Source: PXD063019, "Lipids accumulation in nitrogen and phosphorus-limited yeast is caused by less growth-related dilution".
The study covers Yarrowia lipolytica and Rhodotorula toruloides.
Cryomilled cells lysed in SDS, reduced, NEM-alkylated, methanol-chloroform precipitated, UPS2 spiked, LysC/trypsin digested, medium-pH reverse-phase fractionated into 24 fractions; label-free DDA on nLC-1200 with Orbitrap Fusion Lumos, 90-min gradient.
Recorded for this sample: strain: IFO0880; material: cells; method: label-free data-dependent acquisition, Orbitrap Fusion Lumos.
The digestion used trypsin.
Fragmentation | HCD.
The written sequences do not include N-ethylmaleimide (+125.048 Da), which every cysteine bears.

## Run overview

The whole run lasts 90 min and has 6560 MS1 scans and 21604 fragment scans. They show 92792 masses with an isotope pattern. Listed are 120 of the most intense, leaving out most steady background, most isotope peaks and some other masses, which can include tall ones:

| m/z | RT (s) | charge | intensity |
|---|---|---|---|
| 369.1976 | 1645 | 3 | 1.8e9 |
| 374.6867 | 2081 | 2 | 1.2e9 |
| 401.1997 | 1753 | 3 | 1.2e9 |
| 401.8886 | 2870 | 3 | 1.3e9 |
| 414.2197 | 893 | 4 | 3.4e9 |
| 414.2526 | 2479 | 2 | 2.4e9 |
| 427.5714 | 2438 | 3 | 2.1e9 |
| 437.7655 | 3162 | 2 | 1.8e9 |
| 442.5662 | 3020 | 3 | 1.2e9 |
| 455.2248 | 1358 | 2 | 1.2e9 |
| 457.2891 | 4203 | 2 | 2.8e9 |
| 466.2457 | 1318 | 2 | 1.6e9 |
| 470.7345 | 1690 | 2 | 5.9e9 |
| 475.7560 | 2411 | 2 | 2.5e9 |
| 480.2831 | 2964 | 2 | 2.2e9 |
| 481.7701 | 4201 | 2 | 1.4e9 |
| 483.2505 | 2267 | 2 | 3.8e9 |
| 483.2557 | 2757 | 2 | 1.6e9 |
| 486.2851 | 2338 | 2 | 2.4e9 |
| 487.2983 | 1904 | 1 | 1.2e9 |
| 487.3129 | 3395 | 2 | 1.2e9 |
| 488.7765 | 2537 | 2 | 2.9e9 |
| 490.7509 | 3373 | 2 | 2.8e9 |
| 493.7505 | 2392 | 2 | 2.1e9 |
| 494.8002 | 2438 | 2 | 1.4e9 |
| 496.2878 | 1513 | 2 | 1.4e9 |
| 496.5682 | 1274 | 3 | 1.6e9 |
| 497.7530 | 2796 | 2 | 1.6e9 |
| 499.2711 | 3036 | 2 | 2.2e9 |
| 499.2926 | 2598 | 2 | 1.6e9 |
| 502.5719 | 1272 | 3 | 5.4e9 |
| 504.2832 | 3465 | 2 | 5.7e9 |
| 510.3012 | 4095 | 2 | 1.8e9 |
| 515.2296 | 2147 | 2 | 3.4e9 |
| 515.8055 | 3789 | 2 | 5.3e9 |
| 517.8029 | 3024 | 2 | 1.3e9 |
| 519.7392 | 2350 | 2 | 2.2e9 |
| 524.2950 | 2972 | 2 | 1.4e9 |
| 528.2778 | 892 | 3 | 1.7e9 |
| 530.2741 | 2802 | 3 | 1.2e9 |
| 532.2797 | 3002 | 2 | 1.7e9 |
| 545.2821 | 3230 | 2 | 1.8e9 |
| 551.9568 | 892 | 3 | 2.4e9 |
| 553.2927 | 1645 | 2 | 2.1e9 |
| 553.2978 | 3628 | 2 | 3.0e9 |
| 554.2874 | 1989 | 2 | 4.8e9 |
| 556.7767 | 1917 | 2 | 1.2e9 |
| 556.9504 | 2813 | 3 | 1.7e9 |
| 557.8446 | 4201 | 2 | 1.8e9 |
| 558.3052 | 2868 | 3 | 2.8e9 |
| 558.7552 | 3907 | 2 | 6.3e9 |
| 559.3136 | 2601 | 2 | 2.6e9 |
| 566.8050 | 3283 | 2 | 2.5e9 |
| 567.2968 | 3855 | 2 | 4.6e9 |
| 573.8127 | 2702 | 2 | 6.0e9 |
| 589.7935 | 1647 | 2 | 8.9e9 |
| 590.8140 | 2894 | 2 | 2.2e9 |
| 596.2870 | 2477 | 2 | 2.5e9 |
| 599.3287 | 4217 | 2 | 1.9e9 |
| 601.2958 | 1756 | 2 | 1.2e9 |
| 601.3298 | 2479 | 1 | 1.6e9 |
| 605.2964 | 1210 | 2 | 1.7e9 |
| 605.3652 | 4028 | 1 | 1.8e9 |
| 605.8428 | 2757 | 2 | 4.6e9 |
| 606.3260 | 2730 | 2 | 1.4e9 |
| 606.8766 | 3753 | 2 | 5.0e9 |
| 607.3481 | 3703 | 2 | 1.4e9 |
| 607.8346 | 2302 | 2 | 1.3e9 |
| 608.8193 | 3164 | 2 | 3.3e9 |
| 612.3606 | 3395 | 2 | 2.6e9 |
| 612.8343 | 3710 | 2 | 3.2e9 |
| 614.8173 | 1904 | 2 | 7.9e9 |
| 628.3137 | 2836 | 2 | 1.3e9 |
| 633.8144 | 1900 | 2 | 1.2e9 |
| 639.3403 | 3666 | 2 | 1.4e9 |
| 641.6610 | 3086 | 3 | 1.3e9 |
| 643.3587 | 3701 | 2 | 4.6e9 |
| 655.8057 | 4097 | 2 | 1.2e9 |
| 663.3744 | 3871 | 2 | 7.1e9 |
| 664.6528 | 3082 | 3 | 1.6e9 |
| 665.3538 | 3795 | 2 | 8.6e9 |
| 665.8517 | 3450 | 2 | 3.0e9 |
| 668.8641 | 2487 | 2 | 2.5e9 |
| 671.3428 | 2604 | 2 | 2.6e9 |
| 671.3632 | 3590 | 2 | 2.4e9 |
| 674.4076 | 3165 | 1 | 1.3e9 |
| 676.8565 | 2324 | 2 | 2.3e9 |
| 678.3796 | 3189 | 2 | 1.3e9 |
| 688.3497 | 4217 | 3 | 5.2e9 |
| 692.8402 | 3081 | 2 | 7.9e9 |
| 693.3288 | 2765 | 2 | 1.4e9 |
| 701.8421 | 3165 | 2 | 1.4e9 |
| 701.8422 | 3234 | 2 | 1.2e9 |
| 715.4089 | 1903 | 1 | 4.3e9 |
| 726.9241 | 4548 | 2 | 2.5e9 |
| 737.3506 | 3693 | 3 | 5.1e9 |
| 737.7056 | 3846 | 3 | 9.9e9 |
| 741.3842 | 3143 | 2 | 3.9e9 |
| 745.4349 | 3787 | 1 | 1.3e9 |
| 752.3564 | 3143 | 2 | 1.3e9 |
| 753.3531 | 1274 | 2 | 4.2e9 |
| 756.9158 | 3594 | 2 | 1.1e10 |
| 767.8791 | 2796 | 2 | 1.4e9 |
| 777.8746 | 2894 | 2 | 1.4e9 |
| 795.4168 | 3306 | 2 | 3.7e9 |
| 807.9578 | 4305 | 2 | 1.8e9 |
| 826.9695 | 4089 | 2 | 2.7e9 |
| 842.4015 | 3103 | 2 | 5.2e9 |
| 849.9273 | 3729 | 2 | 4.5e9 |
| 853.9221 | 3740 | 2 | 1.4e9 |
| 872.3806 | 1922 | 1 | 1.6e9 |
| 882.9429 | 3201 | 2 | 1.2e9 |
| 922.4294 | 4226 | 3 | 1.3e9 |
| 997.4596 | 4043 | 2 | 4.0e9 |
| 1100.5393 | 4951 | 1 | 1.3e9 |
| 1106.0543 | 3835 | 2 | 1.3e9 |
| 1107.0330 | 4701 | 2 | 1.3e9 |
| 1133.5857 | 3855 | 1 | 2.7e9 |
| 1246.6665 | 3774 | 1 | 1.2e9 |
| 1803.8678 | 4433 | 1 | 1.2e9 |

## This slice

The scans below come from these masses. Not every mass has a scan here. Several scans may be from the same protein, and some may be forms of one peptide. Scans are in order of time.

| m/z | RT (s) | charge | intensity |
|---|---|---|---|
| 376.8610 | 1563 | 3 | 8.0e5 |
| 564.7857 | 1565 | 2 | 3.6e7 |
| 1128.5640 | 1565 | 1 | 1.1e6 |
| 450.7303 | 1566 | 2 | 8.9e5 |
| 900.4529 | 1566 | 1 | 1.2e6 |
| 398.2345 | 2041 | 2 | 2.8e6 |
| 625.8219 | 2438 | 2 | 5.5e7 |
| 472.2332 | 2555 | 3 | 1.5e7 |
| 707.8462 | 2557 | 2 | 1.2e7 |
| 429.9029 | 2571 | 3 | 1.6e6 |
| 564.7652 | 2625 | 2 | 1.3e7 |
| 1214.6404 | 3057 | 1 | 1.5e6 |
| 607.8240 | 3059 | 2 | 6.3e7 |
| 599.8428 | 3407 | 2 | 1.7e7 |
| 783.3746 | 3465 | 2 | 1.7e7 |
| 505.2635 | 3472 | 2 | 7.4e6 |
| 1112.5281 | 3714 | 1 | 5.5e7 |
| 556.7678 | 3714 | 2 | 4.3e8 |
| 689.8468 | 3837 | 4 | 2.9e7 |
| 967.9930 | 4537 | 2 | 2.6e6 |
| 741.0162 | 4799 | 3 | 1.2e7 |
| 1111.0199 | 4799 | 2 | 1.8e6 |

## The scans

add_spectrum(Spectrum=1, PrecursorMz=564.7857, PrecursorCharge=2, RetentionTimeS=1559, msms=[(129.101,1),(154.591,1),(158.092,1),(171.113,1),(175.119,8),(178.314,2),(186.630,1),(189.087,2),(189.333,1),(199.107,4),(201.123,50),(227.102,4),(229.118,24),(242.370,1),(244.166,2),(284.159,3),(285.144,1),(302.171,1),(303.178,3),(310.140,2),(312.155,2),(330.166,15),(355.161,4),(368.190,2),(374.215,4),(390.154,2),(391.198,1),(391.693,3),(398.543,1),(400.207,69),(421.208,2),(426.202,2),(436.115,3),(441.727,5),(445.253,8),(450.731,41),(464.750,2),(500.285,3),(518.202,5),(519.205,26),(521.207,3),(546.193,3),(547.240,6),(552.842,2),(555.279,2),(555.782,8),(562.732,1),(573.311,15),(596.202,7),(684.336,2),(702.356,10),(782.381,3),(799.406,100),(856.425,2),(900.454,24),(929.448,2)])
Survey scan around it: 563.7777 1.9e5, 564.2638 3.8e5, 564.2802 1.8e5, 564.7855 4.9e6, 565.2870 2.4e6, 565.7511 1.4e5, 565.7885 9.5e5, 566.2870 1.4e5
Ion assignments:
158.092 y1-NH3
171.113 int TP-CO
175.119 y1
199.107 int TP
201.123 a2
227.102 int PE
229.118 b2
302.171 a3
303.178 y2
312.155 b3-H2O
330.166 b3
355.161 int PEQ
374.215 y3
391.198 y7-H2O^2
391.693 y7-NH3^2
400.207 y7^2
426.202 int PEQA
441.727 y8-H2O^2
445.253 y4
450.731 y8^2
555.782 precursor-H2O^2
573.311 y5
702.356 y6
782.381 y7-NH3
799.406 y7
900.454 y8
Best candidate: DITPEQAAQR
Match confidence: 0.99
Source protein: Galactose-1-phosphate uridylyltransferase (AAT19DRAFT_11332, A0A2S9ZXY1)

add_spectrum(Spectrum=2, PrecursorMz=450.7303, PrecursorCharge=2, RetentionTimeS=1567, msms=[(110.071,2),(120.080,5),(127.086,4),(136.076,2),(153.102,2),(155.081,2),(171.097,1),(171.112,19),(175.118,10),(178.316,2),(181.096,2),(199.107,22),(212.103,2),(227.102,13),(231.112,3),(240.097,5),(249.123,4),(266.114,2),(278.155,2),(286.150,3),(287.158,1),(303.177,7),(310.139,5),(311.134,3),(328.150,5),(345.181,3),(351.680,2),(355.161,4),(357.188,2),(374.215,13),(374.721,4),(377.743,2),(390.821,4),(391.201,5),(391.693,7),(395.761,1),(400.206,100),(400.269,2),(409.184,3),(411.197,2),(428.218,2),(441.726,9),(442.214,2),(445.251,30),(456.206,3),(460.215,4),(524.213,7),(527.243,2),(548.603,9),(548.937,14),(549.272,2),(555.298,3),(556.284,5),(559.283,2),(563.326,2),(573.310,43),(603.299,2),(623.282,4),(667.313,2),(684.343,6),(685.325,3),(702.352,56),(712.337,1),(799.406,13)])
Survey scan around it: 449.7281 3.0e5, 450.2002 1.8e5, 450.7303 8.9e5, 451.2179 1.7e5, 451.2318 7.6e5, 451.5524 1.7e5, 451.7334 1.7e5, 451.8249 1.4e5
Relative to scan 1, this peptide measures about 228.11 Da lighter. The two peak together, so the shorter may have broken off the longer in the ion source. Shared peaks include scan 1's y1, y2, y3, y4, y5, y6, y7 and y7^2.
Ion assignments:
171.112 a2
175.118 y1
181.096 b2-H2O
199.107 b2
227.102 int PE
286.150 y2-NH3
287.158 y5^2
303.177 y2
310.139 b3-H2O
328.150 b3
351.680 y6^2
355.161 int PEQ
357.188 y3-NH3
374.215 y3
391.201 y7-H2O^2
391.693 y7-NH3^2
400.206 y7^2
441.726 precursor-H2O^2
442.214 precursor-NH3^2
445.251 y4
456.206 b4
527.243 b5
556.284 y5-NH3
573.310 y5
684.343 y6-H2O
685.325 y6-NH3
702.352 y6
799.406 y7
Best candidate: TPEQAAQR
Match confidence: 0.99
Source protein: Galactose-1-phosphate uridylyltransferase (AAT19DRAFT_11332, A0A2S9ZXY1)

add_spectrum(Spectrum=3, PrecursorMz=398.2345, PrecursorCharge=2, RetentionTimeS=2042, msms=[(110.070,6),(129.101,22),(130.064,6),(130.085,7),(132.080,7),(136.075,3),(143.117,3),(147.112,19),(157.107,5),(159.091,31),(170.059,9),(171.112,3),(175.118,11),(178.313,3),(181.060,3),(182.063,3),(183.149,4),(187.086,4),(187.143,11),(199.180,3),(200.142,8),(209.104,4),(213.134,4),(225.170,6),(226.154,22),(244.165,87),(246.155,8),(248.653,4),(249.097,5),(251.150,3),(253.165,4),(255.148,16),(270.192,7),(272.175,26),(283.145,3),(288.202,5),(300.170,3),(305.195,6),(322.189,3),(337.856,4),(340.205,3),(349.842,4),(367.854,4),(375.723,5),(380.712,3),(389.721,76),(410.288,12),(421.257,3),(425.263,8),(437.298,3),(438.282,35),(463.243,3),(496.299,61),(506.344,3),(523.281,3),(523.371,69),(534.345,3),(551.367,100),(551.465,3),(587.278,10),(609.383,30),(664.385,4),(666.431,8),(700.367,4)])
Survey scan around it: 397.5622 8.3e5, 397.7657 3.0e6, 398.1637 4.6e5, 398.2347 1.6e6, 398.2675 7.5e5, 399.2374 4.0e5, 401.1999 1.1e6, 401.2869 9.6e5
Ion assignments: no assignments
Best candidate: not identified

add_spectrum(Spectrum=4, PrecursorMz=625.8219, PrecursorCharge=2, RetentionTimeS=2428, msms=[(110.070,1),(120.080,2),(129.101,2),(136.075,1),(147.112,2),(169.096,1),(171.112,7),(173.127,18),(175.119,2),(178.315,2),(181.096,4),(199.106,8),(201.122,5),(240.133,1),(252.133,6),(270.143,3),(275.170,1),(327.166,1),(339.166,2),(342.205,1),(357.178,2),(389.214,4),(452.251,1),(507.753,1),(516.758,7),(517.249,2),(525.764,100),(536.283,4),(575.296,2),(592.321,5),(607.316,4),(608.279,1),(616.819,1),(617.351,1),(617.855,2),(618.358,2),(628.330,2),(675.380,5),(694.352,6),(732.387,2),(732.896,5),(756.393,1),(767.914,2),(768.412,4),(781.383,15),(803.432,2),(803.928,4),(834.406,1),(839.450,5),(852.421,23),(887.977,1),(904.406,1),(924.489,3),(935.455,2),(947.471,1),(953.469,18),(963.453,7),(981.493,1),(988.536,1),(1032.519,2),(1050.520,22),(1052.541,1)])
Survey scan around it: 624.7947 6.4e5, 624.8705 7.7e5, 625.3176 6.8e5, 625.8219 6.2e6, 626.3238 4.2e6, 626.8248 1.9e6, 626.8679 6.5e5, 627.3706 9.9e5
Ion assignments:
120.080 Imm-F
129.101 y1-H2O
147.112 y1
171.112 int PT-CO
173.127 a2
181.096 int PT-H2O
199.106 int PT
201.122 b2
252.133 int PTA-H2O
270.143 int PTA
275.170 y2
339.166 y6-NH3^2
357.178 int PTAS
389.214 y3
452.251 b5-H2O
516.758 y10-H2O^2
517.249 y10-NH3^2
525.764 y10^2
536.283 y4
607.316 y5
616.819 precursor-H2O^2
694.352 y6
781.383 y7
834.406 y8-H2O
852.421 y8
935.455 y9-H2O
953.469 y9
1032.519 y10-H2O
1050.520 y10
Best candidate: SLPTASSAFNQK
Match confidence: 0.99
Source protein: BY PROTMAP: gi|647394883|emb|CDR36117.1| RHTO0S01e14576g1_1 [Rhodosporidium toruloides] (FGENESH: predicted gene_1.206, A0A0K3C7C5)

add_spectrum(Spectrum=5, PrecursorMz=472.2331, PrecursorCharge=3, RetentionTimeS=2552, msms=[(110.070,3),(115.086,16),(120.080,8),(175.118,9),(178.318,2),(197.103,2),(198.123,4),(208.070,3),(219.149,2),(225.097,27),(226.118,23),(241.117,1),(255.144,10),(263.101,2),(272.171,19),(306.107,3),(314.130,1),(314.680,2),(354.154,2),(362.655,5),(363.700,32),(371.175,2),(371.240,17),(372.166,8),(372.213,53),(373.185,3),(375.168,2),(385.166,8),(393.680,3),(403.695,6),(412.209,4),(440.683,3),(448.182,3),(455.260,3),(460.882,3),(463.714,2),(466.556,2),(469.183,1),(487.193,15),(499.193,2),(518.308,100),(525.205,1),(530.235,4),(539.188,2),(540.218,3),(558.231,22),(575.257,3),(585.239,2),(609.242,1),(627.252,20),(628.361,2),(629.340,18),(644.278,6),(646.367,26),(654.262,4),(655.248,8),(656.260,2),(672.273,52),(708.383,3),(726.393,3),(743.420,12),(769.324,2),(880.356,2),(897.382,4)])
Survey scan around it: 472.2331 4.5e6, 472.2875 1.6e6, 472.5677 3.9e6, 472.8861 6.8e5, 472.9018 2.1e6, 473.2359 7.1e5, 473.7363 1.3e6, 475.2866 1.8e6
Ion assignments:
110.070 Imm-H
120.080 Imm-F
175.118 y1
197.103 a2
198.123 int PQ-CO
225.097 b2
226.118 int PQ
255.144 y2-NH3
263.101 int FD
272.171 y2
354.154 b3-H2O
363.700 y6-NH3^2
371.240 y3
372.166 b3
372.213 y6^2
373.185 int PQF
385.166 b7^2
440.683 b8-NH3^2
448.182 int FDAN
466.556 precursor-NH3^3
469.183 b4-H2O
487.193 b4
518.308 y4
530.235 a5
540.218 b5-H2O
558.231 b5
629.340 y5-NH3
644.278 a6
646.367 y5
654.262 b6-H2O
655.248 b6-NH3
672.273 b6
726.393 y6-NH3
743.420 y6
769.324 b7
880.356 b8-NH3
897.382 b8
Best candidate: SHFDANPQFVPR
Match confidence: 0.99
Source protein: Valine--tRNA ligase, mitochondrial (AAT19DRAFT_16528, A0A2T0A3L0)

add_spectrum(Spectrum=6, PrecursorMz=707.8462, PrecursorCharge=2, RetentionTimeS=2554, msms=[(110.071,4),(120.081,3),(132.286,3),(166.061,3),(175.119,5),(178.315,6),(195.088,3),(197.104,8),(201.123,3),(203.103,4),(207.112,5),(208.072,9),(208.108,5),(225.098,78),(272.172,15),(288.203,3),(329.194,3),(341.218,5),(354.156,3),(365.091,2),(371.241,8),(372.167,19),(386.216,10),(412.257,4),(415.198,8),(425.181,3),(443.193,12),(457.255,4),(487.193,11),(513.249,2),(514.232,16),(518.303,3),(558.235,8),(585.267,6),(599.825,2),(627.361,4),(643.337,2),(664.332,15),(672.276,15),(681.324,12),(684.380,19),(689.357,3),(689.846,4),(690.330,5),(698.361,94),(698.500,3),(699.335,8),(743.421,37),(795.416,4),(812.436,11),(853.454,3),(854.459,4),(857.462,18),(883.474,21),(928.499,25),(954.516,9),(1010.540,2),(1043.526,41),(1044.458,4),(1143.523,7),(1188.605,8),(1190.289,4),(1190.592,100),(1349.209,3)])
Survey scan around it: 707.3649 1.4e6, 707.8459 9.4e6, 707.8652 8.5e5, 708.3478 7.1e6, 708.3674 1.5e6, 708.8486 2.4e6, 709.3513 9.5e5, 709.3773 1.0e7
The same neutral mass as scan 5, at another charge and at about the same time. The peaks in common include that scan's b4, b5, b6, y1, y2, y3, y4 and y6.
Ion assignments:
110.071 Imm-H
120.081 Imm-F
175.119 y1
197.104 a2
225.098 b2
272.172 y2
354.156 b3-H2O
371.241 y3
372.167 b3
487.193 b4
518.303 y4
558.235 b5
664.332 y11^2
672.276 b6
699.335 precursor-NH3^2
743.421 y6
857.462 y7
928.499 y8
1043.526 y9
1044.458 b9
1143.523 b10
1190.592 y10
Best candidate: SHFDANPQFVPR
Match confidence: 0.99
Source protein: Valine--tRNA ligase, mitochondrial (AAT19DRAFT_16528, A0A2T0A3L0)

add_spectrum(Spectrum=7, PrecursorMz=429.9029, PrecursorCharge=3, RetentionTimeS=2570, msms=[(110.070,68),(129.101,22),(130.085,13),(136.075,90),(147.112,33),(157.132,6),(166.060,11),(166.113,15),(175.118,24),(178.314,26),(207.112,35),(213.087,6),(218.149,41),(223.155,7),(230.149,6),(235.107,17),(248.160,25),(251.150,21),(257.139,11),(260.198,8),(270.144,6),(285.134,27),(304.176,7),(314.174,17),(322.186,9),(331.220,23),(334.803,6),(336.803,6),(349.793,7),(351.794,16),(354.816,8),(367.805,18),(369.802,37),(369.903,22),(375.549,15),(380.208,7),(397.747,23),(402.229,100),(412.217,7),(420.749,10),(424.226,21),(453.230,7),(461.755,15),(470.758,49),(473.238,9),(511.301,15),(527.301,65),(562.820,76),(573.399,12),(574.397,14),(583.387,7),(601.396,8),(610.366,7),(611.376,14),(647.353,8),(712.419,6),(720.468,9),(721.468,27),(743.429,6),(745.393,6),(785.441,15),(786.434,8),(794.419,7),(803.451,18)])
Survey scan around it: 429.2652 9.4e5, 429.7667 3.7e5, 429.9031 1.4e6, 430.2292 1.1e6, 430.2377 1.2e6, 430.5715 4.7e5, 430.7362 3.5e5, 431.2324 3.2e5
Ion assignments:
110.070 Imm-H
136.075 Imm-Y
166.113 y2^2
175.118 y1
207.112 a2
223.155 int LH-CO
235.107 b2
251.150 int LH
314.174 y7^3
322.186 int ALH
331.220 y2
375.549 y9^3
402.229 y6^2
424.226 precursor-NH3^3
461.755 y7-H2O^2
470.758 y7^2
473.238 int PFLD
527.301 y8^2
562.820 y9^2
785.441 y6-H2O
803.451 y6
Best candidate: YALHPFLDRR
Match confidence: 0.95
Source protein: Valine--tRNA ligase, mitochondrial (AAT19DRAFT_16528, A0A2T0A3L0)
Likely co-fragmented peptide: HFLLVTK (2+, m/z 429.27): y1 147.112, y2 248.160, b2 285.134, b4 511.301, y5 573.399, b5 610.366, y6 720.468

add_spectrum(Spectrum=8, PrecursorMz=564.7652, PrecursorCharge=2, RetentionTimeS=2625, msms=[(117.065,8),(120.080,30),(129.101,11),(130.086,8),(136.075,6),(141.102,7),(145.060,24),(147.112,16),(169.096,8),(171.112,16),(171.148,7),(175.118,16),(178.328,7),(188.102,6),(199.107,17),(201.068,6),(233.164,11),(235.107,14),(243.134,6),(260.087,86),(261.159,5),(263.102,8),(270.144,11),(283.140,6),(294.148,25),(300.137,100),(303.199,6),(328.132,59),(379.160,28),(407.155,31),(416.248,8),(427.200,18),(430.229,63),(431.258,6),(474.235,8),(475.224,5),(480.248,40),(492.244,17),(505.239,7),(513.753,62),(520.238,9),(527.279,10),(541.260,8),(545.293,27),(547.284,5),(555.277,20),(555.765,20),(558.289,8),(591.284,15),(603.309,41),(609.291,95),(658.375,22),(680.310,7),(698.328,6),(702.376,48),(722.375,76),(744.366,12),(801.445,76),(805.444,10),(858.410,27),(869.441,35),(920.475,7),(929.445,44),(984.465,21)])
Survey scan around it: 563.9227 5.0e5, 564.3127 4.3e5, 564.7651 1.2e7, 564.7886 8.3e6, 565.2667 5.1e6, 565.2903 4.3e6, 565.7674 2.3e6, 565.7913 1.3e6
Ion assignments:
117.065 a2
120.080 Imm-F
129.101 y1-H2O
130.086 y1-NH3
145.060 b2
147.112 y1
260.087 b3
294.148 y2
379.160 a4
407.155 b4
416.248 y4-CH4SO
480.248 y4
492.244 a5
520.238 b5
545.293 y5-CH4SO
555.765 precursor-H2O^2
591.284 y5-H2O
609.291 y5
658.375 y6-CH4SO
722.375 y6
805.444 y7-CH4SO
869.441 y7
920.475 y8-CH4SO
984.465 y8
Best candidate: SGDFIESVM[Oxidation]K
Match confidence: 0.99
Source protein: Valine--tRNA ligase, mitochondrial (AAT19DRAFT_16528, A0A2T0A3L0)

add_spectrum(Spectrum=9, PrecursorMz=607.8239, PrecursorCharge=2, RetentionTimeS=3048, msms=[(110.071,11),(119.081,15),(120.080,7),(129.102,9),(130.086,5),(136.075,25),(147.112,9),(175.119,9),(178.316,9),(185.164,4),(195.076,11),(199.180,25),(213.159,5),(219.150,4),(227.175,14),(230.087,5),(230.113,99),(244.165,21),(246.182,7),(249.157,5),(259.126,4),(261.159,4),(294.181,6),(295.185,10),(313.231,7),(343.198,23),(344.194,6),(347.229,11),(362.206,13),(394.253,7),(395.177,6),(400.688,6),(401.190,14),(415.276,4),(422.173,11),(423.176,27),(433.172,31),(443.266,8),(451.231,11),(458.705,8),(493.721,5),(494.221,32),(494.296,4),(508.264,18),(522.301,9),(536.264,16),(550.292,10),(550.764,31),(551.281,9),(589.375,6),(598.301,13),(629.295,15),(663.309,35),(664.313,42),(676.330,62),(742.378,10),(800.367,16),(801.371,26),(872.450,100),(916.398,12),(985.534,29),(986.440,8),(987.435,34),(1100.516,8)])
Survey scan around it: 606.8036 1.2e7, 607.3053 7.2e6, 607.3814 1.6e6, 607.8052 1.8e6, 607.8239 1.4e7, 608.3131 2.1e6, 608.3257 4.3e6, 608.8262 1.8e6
Ion assignments:
129.102 y1-H2O
130.086 y1-NH3
136.075 Imm-Y
147.112 y1
230.113 b2
244.165 y2
294.181 int PVP
343.198 b3
433.172 int PGYD
629.295 int PVPGYD
676.330 y6
872.450 y8
985.534 y9
Best candidate: TQLPVPGYDPK
Match confidence: 0.98
Source protein: Valine--tRNA ligase, mitochondrial (AAT19DRAFT_16528, A0A2T0A3L0)

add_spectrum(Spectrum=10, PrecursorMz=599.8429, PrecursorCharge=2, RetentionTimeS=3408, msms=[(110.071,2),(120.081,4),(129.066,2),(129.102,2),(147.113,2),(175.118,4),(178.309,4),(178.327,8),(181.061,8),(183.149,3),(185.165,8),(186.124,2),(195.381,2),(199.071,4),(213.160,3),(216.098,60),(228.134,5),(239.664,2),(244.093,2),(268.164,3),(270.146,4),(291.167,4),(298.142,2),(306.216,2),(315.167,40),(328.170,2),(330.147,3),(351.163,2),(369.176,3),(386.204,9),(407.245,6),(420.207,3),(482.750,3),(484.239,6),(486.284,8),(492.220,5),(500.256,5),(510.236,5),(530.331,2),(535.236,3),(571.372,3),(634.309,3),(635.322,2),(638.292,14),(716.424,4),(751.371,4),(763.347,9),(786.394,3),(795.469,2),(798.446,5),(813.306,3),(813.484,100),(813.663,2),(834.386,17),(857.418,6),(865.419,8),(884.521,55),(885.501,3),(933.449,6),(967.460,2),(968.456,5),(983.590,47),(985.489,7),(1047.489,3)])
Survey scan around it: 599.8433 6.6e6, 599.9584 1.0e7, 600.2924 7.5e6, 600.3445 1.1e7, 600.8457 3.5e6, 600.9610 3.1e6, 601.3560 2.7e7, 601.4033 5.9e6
Ion assignments:
175.118 y1
199.071 b2-NH3
216.098 b2
228.134 int QV
268.164 int VAP
298.142 b3-NH3
315.167 b3
369.176 b4-NH3
386.204 b4
407.245 y7^2
530.331 y4
716.424 y6
795.469 y7-H2O
813.484 y7
884.521 y8
983.590 y9
Best candidate: SQVAPSVELLR
Match confidence: 0.99
Source protein: BY PROTMAP: gi|647394883|emb|CDR36117.1| RHTO0S01e14576g1_1 [Rhodosporidium toruloides] (FGENESH: predicted gene_1.206, A0A0K3C7C5)

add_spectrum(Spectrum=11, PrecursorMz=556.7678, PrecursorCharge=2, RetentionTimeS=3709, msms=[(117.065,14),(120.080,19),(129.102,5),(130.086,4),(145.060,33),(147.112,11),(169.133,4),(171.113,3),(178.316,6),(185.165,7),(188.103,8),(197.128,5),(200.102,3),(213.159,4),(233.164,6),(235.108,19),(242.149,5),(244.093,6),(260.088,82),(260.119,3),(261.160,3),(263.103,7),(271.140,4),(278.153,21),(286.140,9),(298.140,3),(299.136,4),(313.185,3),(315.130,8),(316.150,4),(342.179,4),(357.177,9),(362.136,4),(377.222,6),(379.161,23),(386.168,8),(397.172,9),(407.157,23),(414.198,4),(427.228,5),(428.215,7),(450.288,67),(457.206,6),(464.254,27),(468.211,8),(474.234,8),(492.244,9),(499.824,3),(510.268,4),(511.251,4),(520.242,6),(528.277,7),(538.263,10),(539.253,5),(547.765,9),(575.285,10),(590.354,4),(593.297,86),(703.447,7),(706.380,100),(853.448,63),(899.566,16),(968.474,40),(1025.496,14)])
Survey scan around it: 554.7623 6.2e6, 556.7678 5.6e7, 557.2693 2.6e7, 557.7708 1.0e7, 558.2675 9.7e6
Against scan 8, this peptide measures about 15.99 Da lighter. The peaks in common include that scan's b2, b3, b4, b5 and y1. Shifted by that mass: scan 8's y2 to 278.153, y4 to 464.254, y5 to 593.297, y6 to 706.380, y7 to 853.448.
Ion assignments:
117.065 a2
120.080 Imm-F
129.102 y1-H2O
130.086 y1-NH3
145.060 b2
147.112 y1
233.164 int FI-CO
235.108 int DF-CO
260.088 b3
261.160 int FI
263.103 int DF
278.153 y2
298.140 int ESV-H2O
316.150 int ESV
377.222 y3
379.161 a4
407.157 b4
427.228 y7^2
464.254 y4
492.244 a5
520.242 b5
547.765 precursor-H2O^2
575.285 y5-H2O
593.297 y5
706.380 y6
853.448 y7
968.474 y8
1025.496 y9
Best candidate: SGDFIESVMK
Match confidence: 0.99
Source protein: Valine--tRNA ligase, mitochondrial (AAT19DRAFT_16528, A0A2T0A3L0)

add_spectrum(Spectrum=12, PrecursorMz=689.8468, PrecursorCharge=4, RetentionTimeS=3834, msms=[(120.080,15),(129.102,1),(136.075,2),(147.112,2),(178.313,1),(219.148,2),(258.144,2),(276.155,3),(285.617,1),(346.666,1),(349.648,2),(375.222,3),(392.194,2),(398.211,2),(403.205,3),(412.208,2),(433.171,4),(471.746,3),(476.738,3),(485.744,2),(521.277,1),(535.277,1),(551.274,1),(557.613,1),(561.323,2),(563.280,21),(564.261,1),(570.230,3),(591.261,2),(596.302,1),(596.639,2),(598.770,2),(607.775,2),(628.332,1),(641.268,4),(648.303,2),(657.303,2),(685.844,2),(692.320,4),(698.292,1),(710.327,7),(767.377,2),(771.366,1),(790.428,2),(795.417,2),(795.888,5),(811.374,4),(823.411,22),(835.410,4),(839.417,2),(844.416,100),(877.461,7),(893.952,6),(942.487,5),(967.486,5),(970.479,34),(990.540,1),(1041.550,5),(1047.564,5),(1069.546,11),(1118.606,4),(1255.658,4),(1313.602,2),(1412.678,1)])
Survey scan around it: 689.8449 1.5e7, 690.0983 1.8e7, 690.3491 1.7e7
Ion assignments:
120.080 Imm-F
129.102 y1-H2O
136.075 Imm-Y
147.112 y1
258.144 y2-H2O
276.155 y2
375.222 y3
403.205 b7-H2O^2
412.208 b7^2
433.171 int PGYD
476.738 b8-H2O^2
485.744 b8^2
535.277 b9^2
561.323 y5
563.280 y16^3
570.230 int PGYDH
596.302 y17^3
596.639 y17^3 iso1
628.332 y12^2
641.268 int PGYDHA
685.844 y13^2
692.320 b6-H2O
710.327 b6
767.377 y14^2
790.428 y7
795.417 a7
795.888 y15^2
811.374 b14-NH3^2
823.411 b7
835.410 y16-H2O^2
844.416 y16^2
877.461 y8
893.952 y17^2
942.487 a8
967.486 y18^2
970.479 b8
990.540 y9
1041.550 a9
1047.564 y10
1069.546 b9
1118.606 y11
1255.658 y12
Best candidate: MRGYTTLFVPGYDHAGISTQSVVEK
Match confidence: 0.99
Source protein: Valine--tRNA ligase, mitochondrial (AAT19DRAFT_16528, A0A2T0A3L0)

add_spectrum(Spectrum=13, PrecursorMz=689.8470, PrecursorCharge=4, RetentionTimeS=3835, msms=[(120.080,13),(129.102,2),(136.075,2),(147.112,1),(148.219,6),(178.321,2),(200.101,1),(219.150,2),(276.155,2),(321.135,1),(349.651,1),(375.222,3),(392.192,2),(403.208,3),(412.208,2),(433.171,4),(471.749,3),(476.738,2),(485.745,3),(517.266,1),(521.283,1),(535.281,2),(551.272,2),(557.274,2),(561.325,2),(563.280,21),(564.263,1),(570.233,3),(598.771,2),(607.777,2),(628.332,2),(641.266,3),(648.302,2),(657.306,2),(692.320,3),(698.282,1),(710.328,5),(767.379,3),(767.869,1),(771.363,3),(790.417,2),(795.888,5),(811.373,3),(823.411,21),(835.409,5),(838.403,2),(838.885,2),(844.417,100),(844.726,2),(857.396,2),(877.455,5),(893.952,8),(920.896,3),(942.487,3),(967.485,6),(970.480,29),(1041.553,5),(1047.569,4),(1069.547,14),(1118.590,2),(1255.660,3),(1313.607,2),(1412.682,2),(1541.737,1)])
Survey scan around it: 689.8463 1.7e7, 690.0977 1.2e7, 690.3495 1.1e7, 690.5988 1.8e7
Same precursor as scan 12 and at about the same time. The peaks in common include that scan's y12, y12^2, y14^2, y15^2, y16^2, y16^3, y17^2 and y18^2.
Ion assignments:
120.080 Imm-F
129.102 y1-H2O
136.075 Imm-Y
147.112 y1
276.155 y2
375.222 y3
403.208 b7-H2O^2
412.208 b7^2
433.171 int PGYD
476.738 b8-H2O^2
485.745 b8^2
535.281 b9^2
561.325 y5
563.280 y16^3
570.233 int PGYDH
628.332 y12^2
641.266 int PGYDHA
692.320 b6-H2O
710.328 b6
767.379 y14^2
795.888 y15^2
811.373 b14-NH3^2
823.411 b7
835.409 y16-H2O^2
844.417 y16^2
877.455 y8
893.952 y17^2
942.487 a8
967.485 y18^2
970.480 b8
1041.553 a9
1047.569 y10
1069.547 b9
1118.590 y11
1255.660 y12
Best candidate: MRGYTTLFVPGYDHAGISTQSVVEK
Match confidence: 0.99
Source protein: Valine--tRNA ligase, mitochondrial (AAT19DRAFT_16528, A0A2T0A3L0)

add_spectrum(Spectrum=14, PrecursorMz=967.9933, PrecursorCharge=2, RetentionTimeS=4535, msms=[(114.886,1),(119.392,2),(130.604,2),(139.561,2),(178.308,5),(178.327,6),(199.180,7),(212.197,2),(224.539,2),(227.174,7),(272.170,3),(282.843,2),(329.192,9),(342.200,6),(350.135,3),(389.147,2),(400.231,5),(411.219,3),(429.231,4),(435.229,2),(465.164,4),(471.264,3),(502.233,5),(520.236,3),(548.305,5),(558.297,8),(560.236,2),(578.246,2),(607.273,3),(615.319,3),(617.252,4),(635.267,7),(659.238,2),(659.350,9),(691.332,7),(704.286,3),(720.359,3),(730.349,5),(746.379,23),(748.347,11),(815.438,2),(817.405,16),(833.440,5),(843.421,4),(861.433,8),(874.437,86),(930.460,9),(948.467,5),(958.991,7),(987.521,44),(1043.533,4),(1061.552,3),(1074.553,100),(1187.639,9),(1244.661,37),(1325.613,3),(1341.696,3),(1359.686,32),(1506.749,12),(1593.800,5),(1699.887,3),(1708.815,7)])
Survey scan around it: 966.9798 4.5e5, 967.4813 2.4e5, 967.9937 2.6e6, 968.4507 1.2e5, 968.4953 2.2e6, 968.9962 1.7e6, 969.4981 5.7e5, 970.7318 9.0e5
Ion assignments:
199.180 a2
227.174 b2
272.170 y2
329.192 y3
342.200 b3
350.135 int DSF
400.231 y4
411.219 b4-H2O
429.231 b4
465.164 int DSFD
471.264 y5
558.297 y6
659.350 y7
691.332 b6
720.359 a7
730.349 b7-H2O
746.379 y8
748.347 b7
817.405 y9
833.440 a8
843.421 b8-H2O
861.433 b8
874.437 y10
930.460 b9-H2O
948.467 b9
958.991 precursor-H2O^2
987.521 y11
1043.533 b10-H2O
1061.552 b10
1074.553 y12
1187.639 y13
1244.661 y14
1341.696 y15-H2O
1359.686 y15
1506.749 y16
1593.800 y17
1708.815 y18
Best candidate: ILDSFDGLSLGASTSAAGPR
Match confidence: 0.99
Source protein: BY PROTMAP: gi|647394883|emb|CDR36117.1| RHTO0S01e14576g1_1 [Rhodosporidium toruloides] (FGENESH: predicted gene_1.206, A0A0K3C7C5)

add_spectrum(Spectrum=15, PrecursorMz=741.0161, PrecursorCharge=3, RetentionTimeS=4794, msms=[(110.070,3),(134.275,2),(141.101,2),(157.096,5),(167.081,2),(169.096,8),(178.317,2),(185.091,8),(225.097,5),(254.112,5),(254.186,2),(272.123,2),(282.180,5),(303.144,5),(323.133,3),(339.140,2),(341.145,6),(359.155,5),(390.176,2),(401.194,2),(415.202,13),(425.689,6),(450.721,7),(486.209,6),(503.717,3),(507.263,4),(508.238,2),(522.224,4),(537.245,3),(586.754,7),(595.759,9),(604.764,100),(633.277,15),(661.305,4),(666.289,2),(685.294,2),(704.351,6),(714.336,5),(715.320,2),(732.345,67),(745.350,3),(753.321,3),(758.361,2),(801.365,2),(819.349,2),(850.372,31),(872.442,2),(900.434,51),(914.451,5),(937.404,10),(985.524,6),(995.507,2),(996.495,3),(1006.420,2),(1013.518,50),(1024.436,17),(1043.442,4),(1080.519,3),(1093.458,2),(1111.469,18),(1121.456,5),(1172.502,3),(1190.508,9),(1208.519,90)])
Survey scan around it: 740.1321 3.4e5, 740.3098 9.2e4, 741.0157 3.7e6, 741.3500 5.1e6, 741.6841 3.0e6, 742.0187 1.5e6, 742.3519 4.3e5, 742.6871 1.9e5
Ion assignments:
110.070 Imm-H
141.101 int PA-CO
157.096 int PS-CO
167.081 int PS-H2O
169.096 int PA
185.091 int PS
225.097 b2
254.112 int PSS-H2O
272.123 int PSS
282.180 int PAI
303.144 y2
339.140 b3
359.155 int PSSS
390.176 y3
415.202 b7^2
425.689 y7^2
450.721 b8^2
486.209 b4
503.717 y9-H2O^2
507.263 b9^2
537.245 y4
595.759 y11-H2O^2
604.764 y11^2
633.277 b5
661.305 y12^2
666.289 y5
685.294 int PSEFSH
704.351 a6
714.336 b6-H2O
715.320 b6-NH3
732.345 b6
745.350 y14^2
753.321 y6
850.372 y7
872.442 a8
900.434 b8
937.404 y8
985.524 a9
995.507 b9-H2O
996.495 b9-NH3
1006.420 y9-H2O
1013.518 b9
1024.436 y9
1093.458 y10-H2O
1111.469 y10
1190.508 y11-H2O
1208.519 y11
Best candidate: SHNFFVPAIPSSSPSEFSHF
Match confidence: 0.99
Source protein: Valine--tRNA ligase, mitochondrial (AAT19DRAFT_16528, A0A2T0A3L0)

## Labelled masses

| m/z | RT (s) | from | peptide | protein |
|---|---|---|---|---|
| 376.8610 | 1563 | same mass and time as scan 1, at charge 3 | DITPEQAAQR | Galactose-1-phosphate uridylyltransferase (A0A2S9ZXY1) |
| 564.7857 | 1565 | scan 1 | DITPEQAAQR | Galactose-1-phosphate uridylyltransferase (A0A2S9ZXY1) |
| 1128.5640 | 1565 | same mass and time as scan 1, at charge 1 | DITPEQAAQR | Galactose-1-phosphate uridylyltransferase (A0A2S9ZXY1) |
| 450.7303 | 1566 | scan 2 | TPEQAAQR | Galactose-1-phosphate uridylyltransferase (A0A2S9ZXY1) |
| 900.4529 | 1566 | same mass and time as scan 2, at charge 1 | TPEQAAQR | Galactose-1-phosphate uridylyltransferase (A0A2S9ZXY1) |
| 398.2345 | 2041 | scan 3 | unknown | - |
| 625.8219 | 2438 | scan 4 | SLPTASSAFNQK | BY PROTMAP: gi|647394883|emb|CDR36117.1| RHTO0S01e14576g1_1 [Rhodosporidium toruloides] (A0A0K3C7C5) |
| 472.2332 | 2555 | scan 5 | SHFDANPQFVPR | Valine--tRNA ligase, mitochondrial (A0A2T0A3L0) |
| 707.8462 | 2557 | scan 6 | SHFDANPQFVPR | Valine--tRNA ligase, mitochondrial (A0A2T0A3L0) |
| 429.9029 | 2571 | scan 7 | YALHPFLDRR | Valine--tRNA ligase, mitochondrial (A0A2T0A3L0) |
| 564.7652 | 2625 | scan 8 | SGDFIESVM[Oxidation]K | Valine--tRNA ligase, mitochondrial (A0A2T0A3L0) |
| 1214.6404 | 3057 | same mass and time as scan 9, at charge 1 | TQLPVPGYDPK | Valine--tRNA ligase, mitochondrial (A0A2T0A3L0) |
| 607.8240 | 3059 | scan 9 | TQLPVPGYDPK | Valine--tRNA ligase, mitochondrial (A0A2T0A3L0) |
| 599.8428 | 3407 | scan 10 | SQVAPSVELLR | BY PROTMAP: gi|647394883|emb|CDR36117.1| RHTO0S01e14576g1_1 [Rhodosporidium toruloides] (A0A0K3C7C5) |
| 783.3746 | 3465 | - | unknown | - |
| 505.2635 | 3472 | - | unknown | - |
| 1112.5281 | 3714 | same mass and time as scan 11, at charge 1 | SGDFIESVMK | Valine--tRNA ligase, mitochondrial (A0A2T0A3L0) |
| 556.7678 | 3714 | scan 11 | SGDFIESVMK | Valine--tRNA ligase, mitochondrial (A0A2T0A3L0) |
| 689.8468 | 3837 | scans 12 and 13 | MRGYTTLFVPGYDHAGISTQSVVEK | Valine--tRNA ligase, mitochondrial (A0A2T0A3L0) |
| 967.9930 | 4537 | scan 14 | ILDSFDGLSLGASTSAAGPR | BY PROTMAP: gi|647394883|emb|CDR36117.1| RHTO0S01e14576g1_1 [Rhodosporidium toruloides] (A0A0K3C7C5) |
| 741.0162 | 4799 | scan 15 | SHNFFVPAIPSSSPSEFSHF | Valine--tRNA ligase, mitochondrial (A0A2T0A3L0) |
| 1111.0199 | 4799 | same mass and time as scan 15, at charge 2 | SHNFFVPAIPSSSPSEFSHF | Valine--tRNA ligase, mitochondrial (A0A2T0A3L0) |

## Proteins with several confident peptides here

- Scans 1 and 2: 2 peptides of Galactose-1-phosphate uridylyltransferase (AAT19DRAFT_11332, A0A2S9ZXY1). These scans cover residues 383-392 of its 405 residues.
- Scans 4, 10 and 14: 3 peptides of BY PROTMAP: gi|647394883|emb|CDR36117.1| RHTO0S01e14576g1_1 [Rhodosporidium toruloides] (FGENESH: predicted gene_1.206, A0A0K3C7C5). These scans cover residues 106-116, 1003-1022 and 1065-1076 of its 1540 residues.
- Scans 5, 6, 7, 8, 9, 11, 12, 13 and 15: 6 peptides of Valine--tRNA ligase, mitochondrial (AAT19DRAFT_16528, A0A2T0A3L0). These scans cover residues 158-186, 236-260, 365-375, 429-438 and 534-543 of its 1129 residues.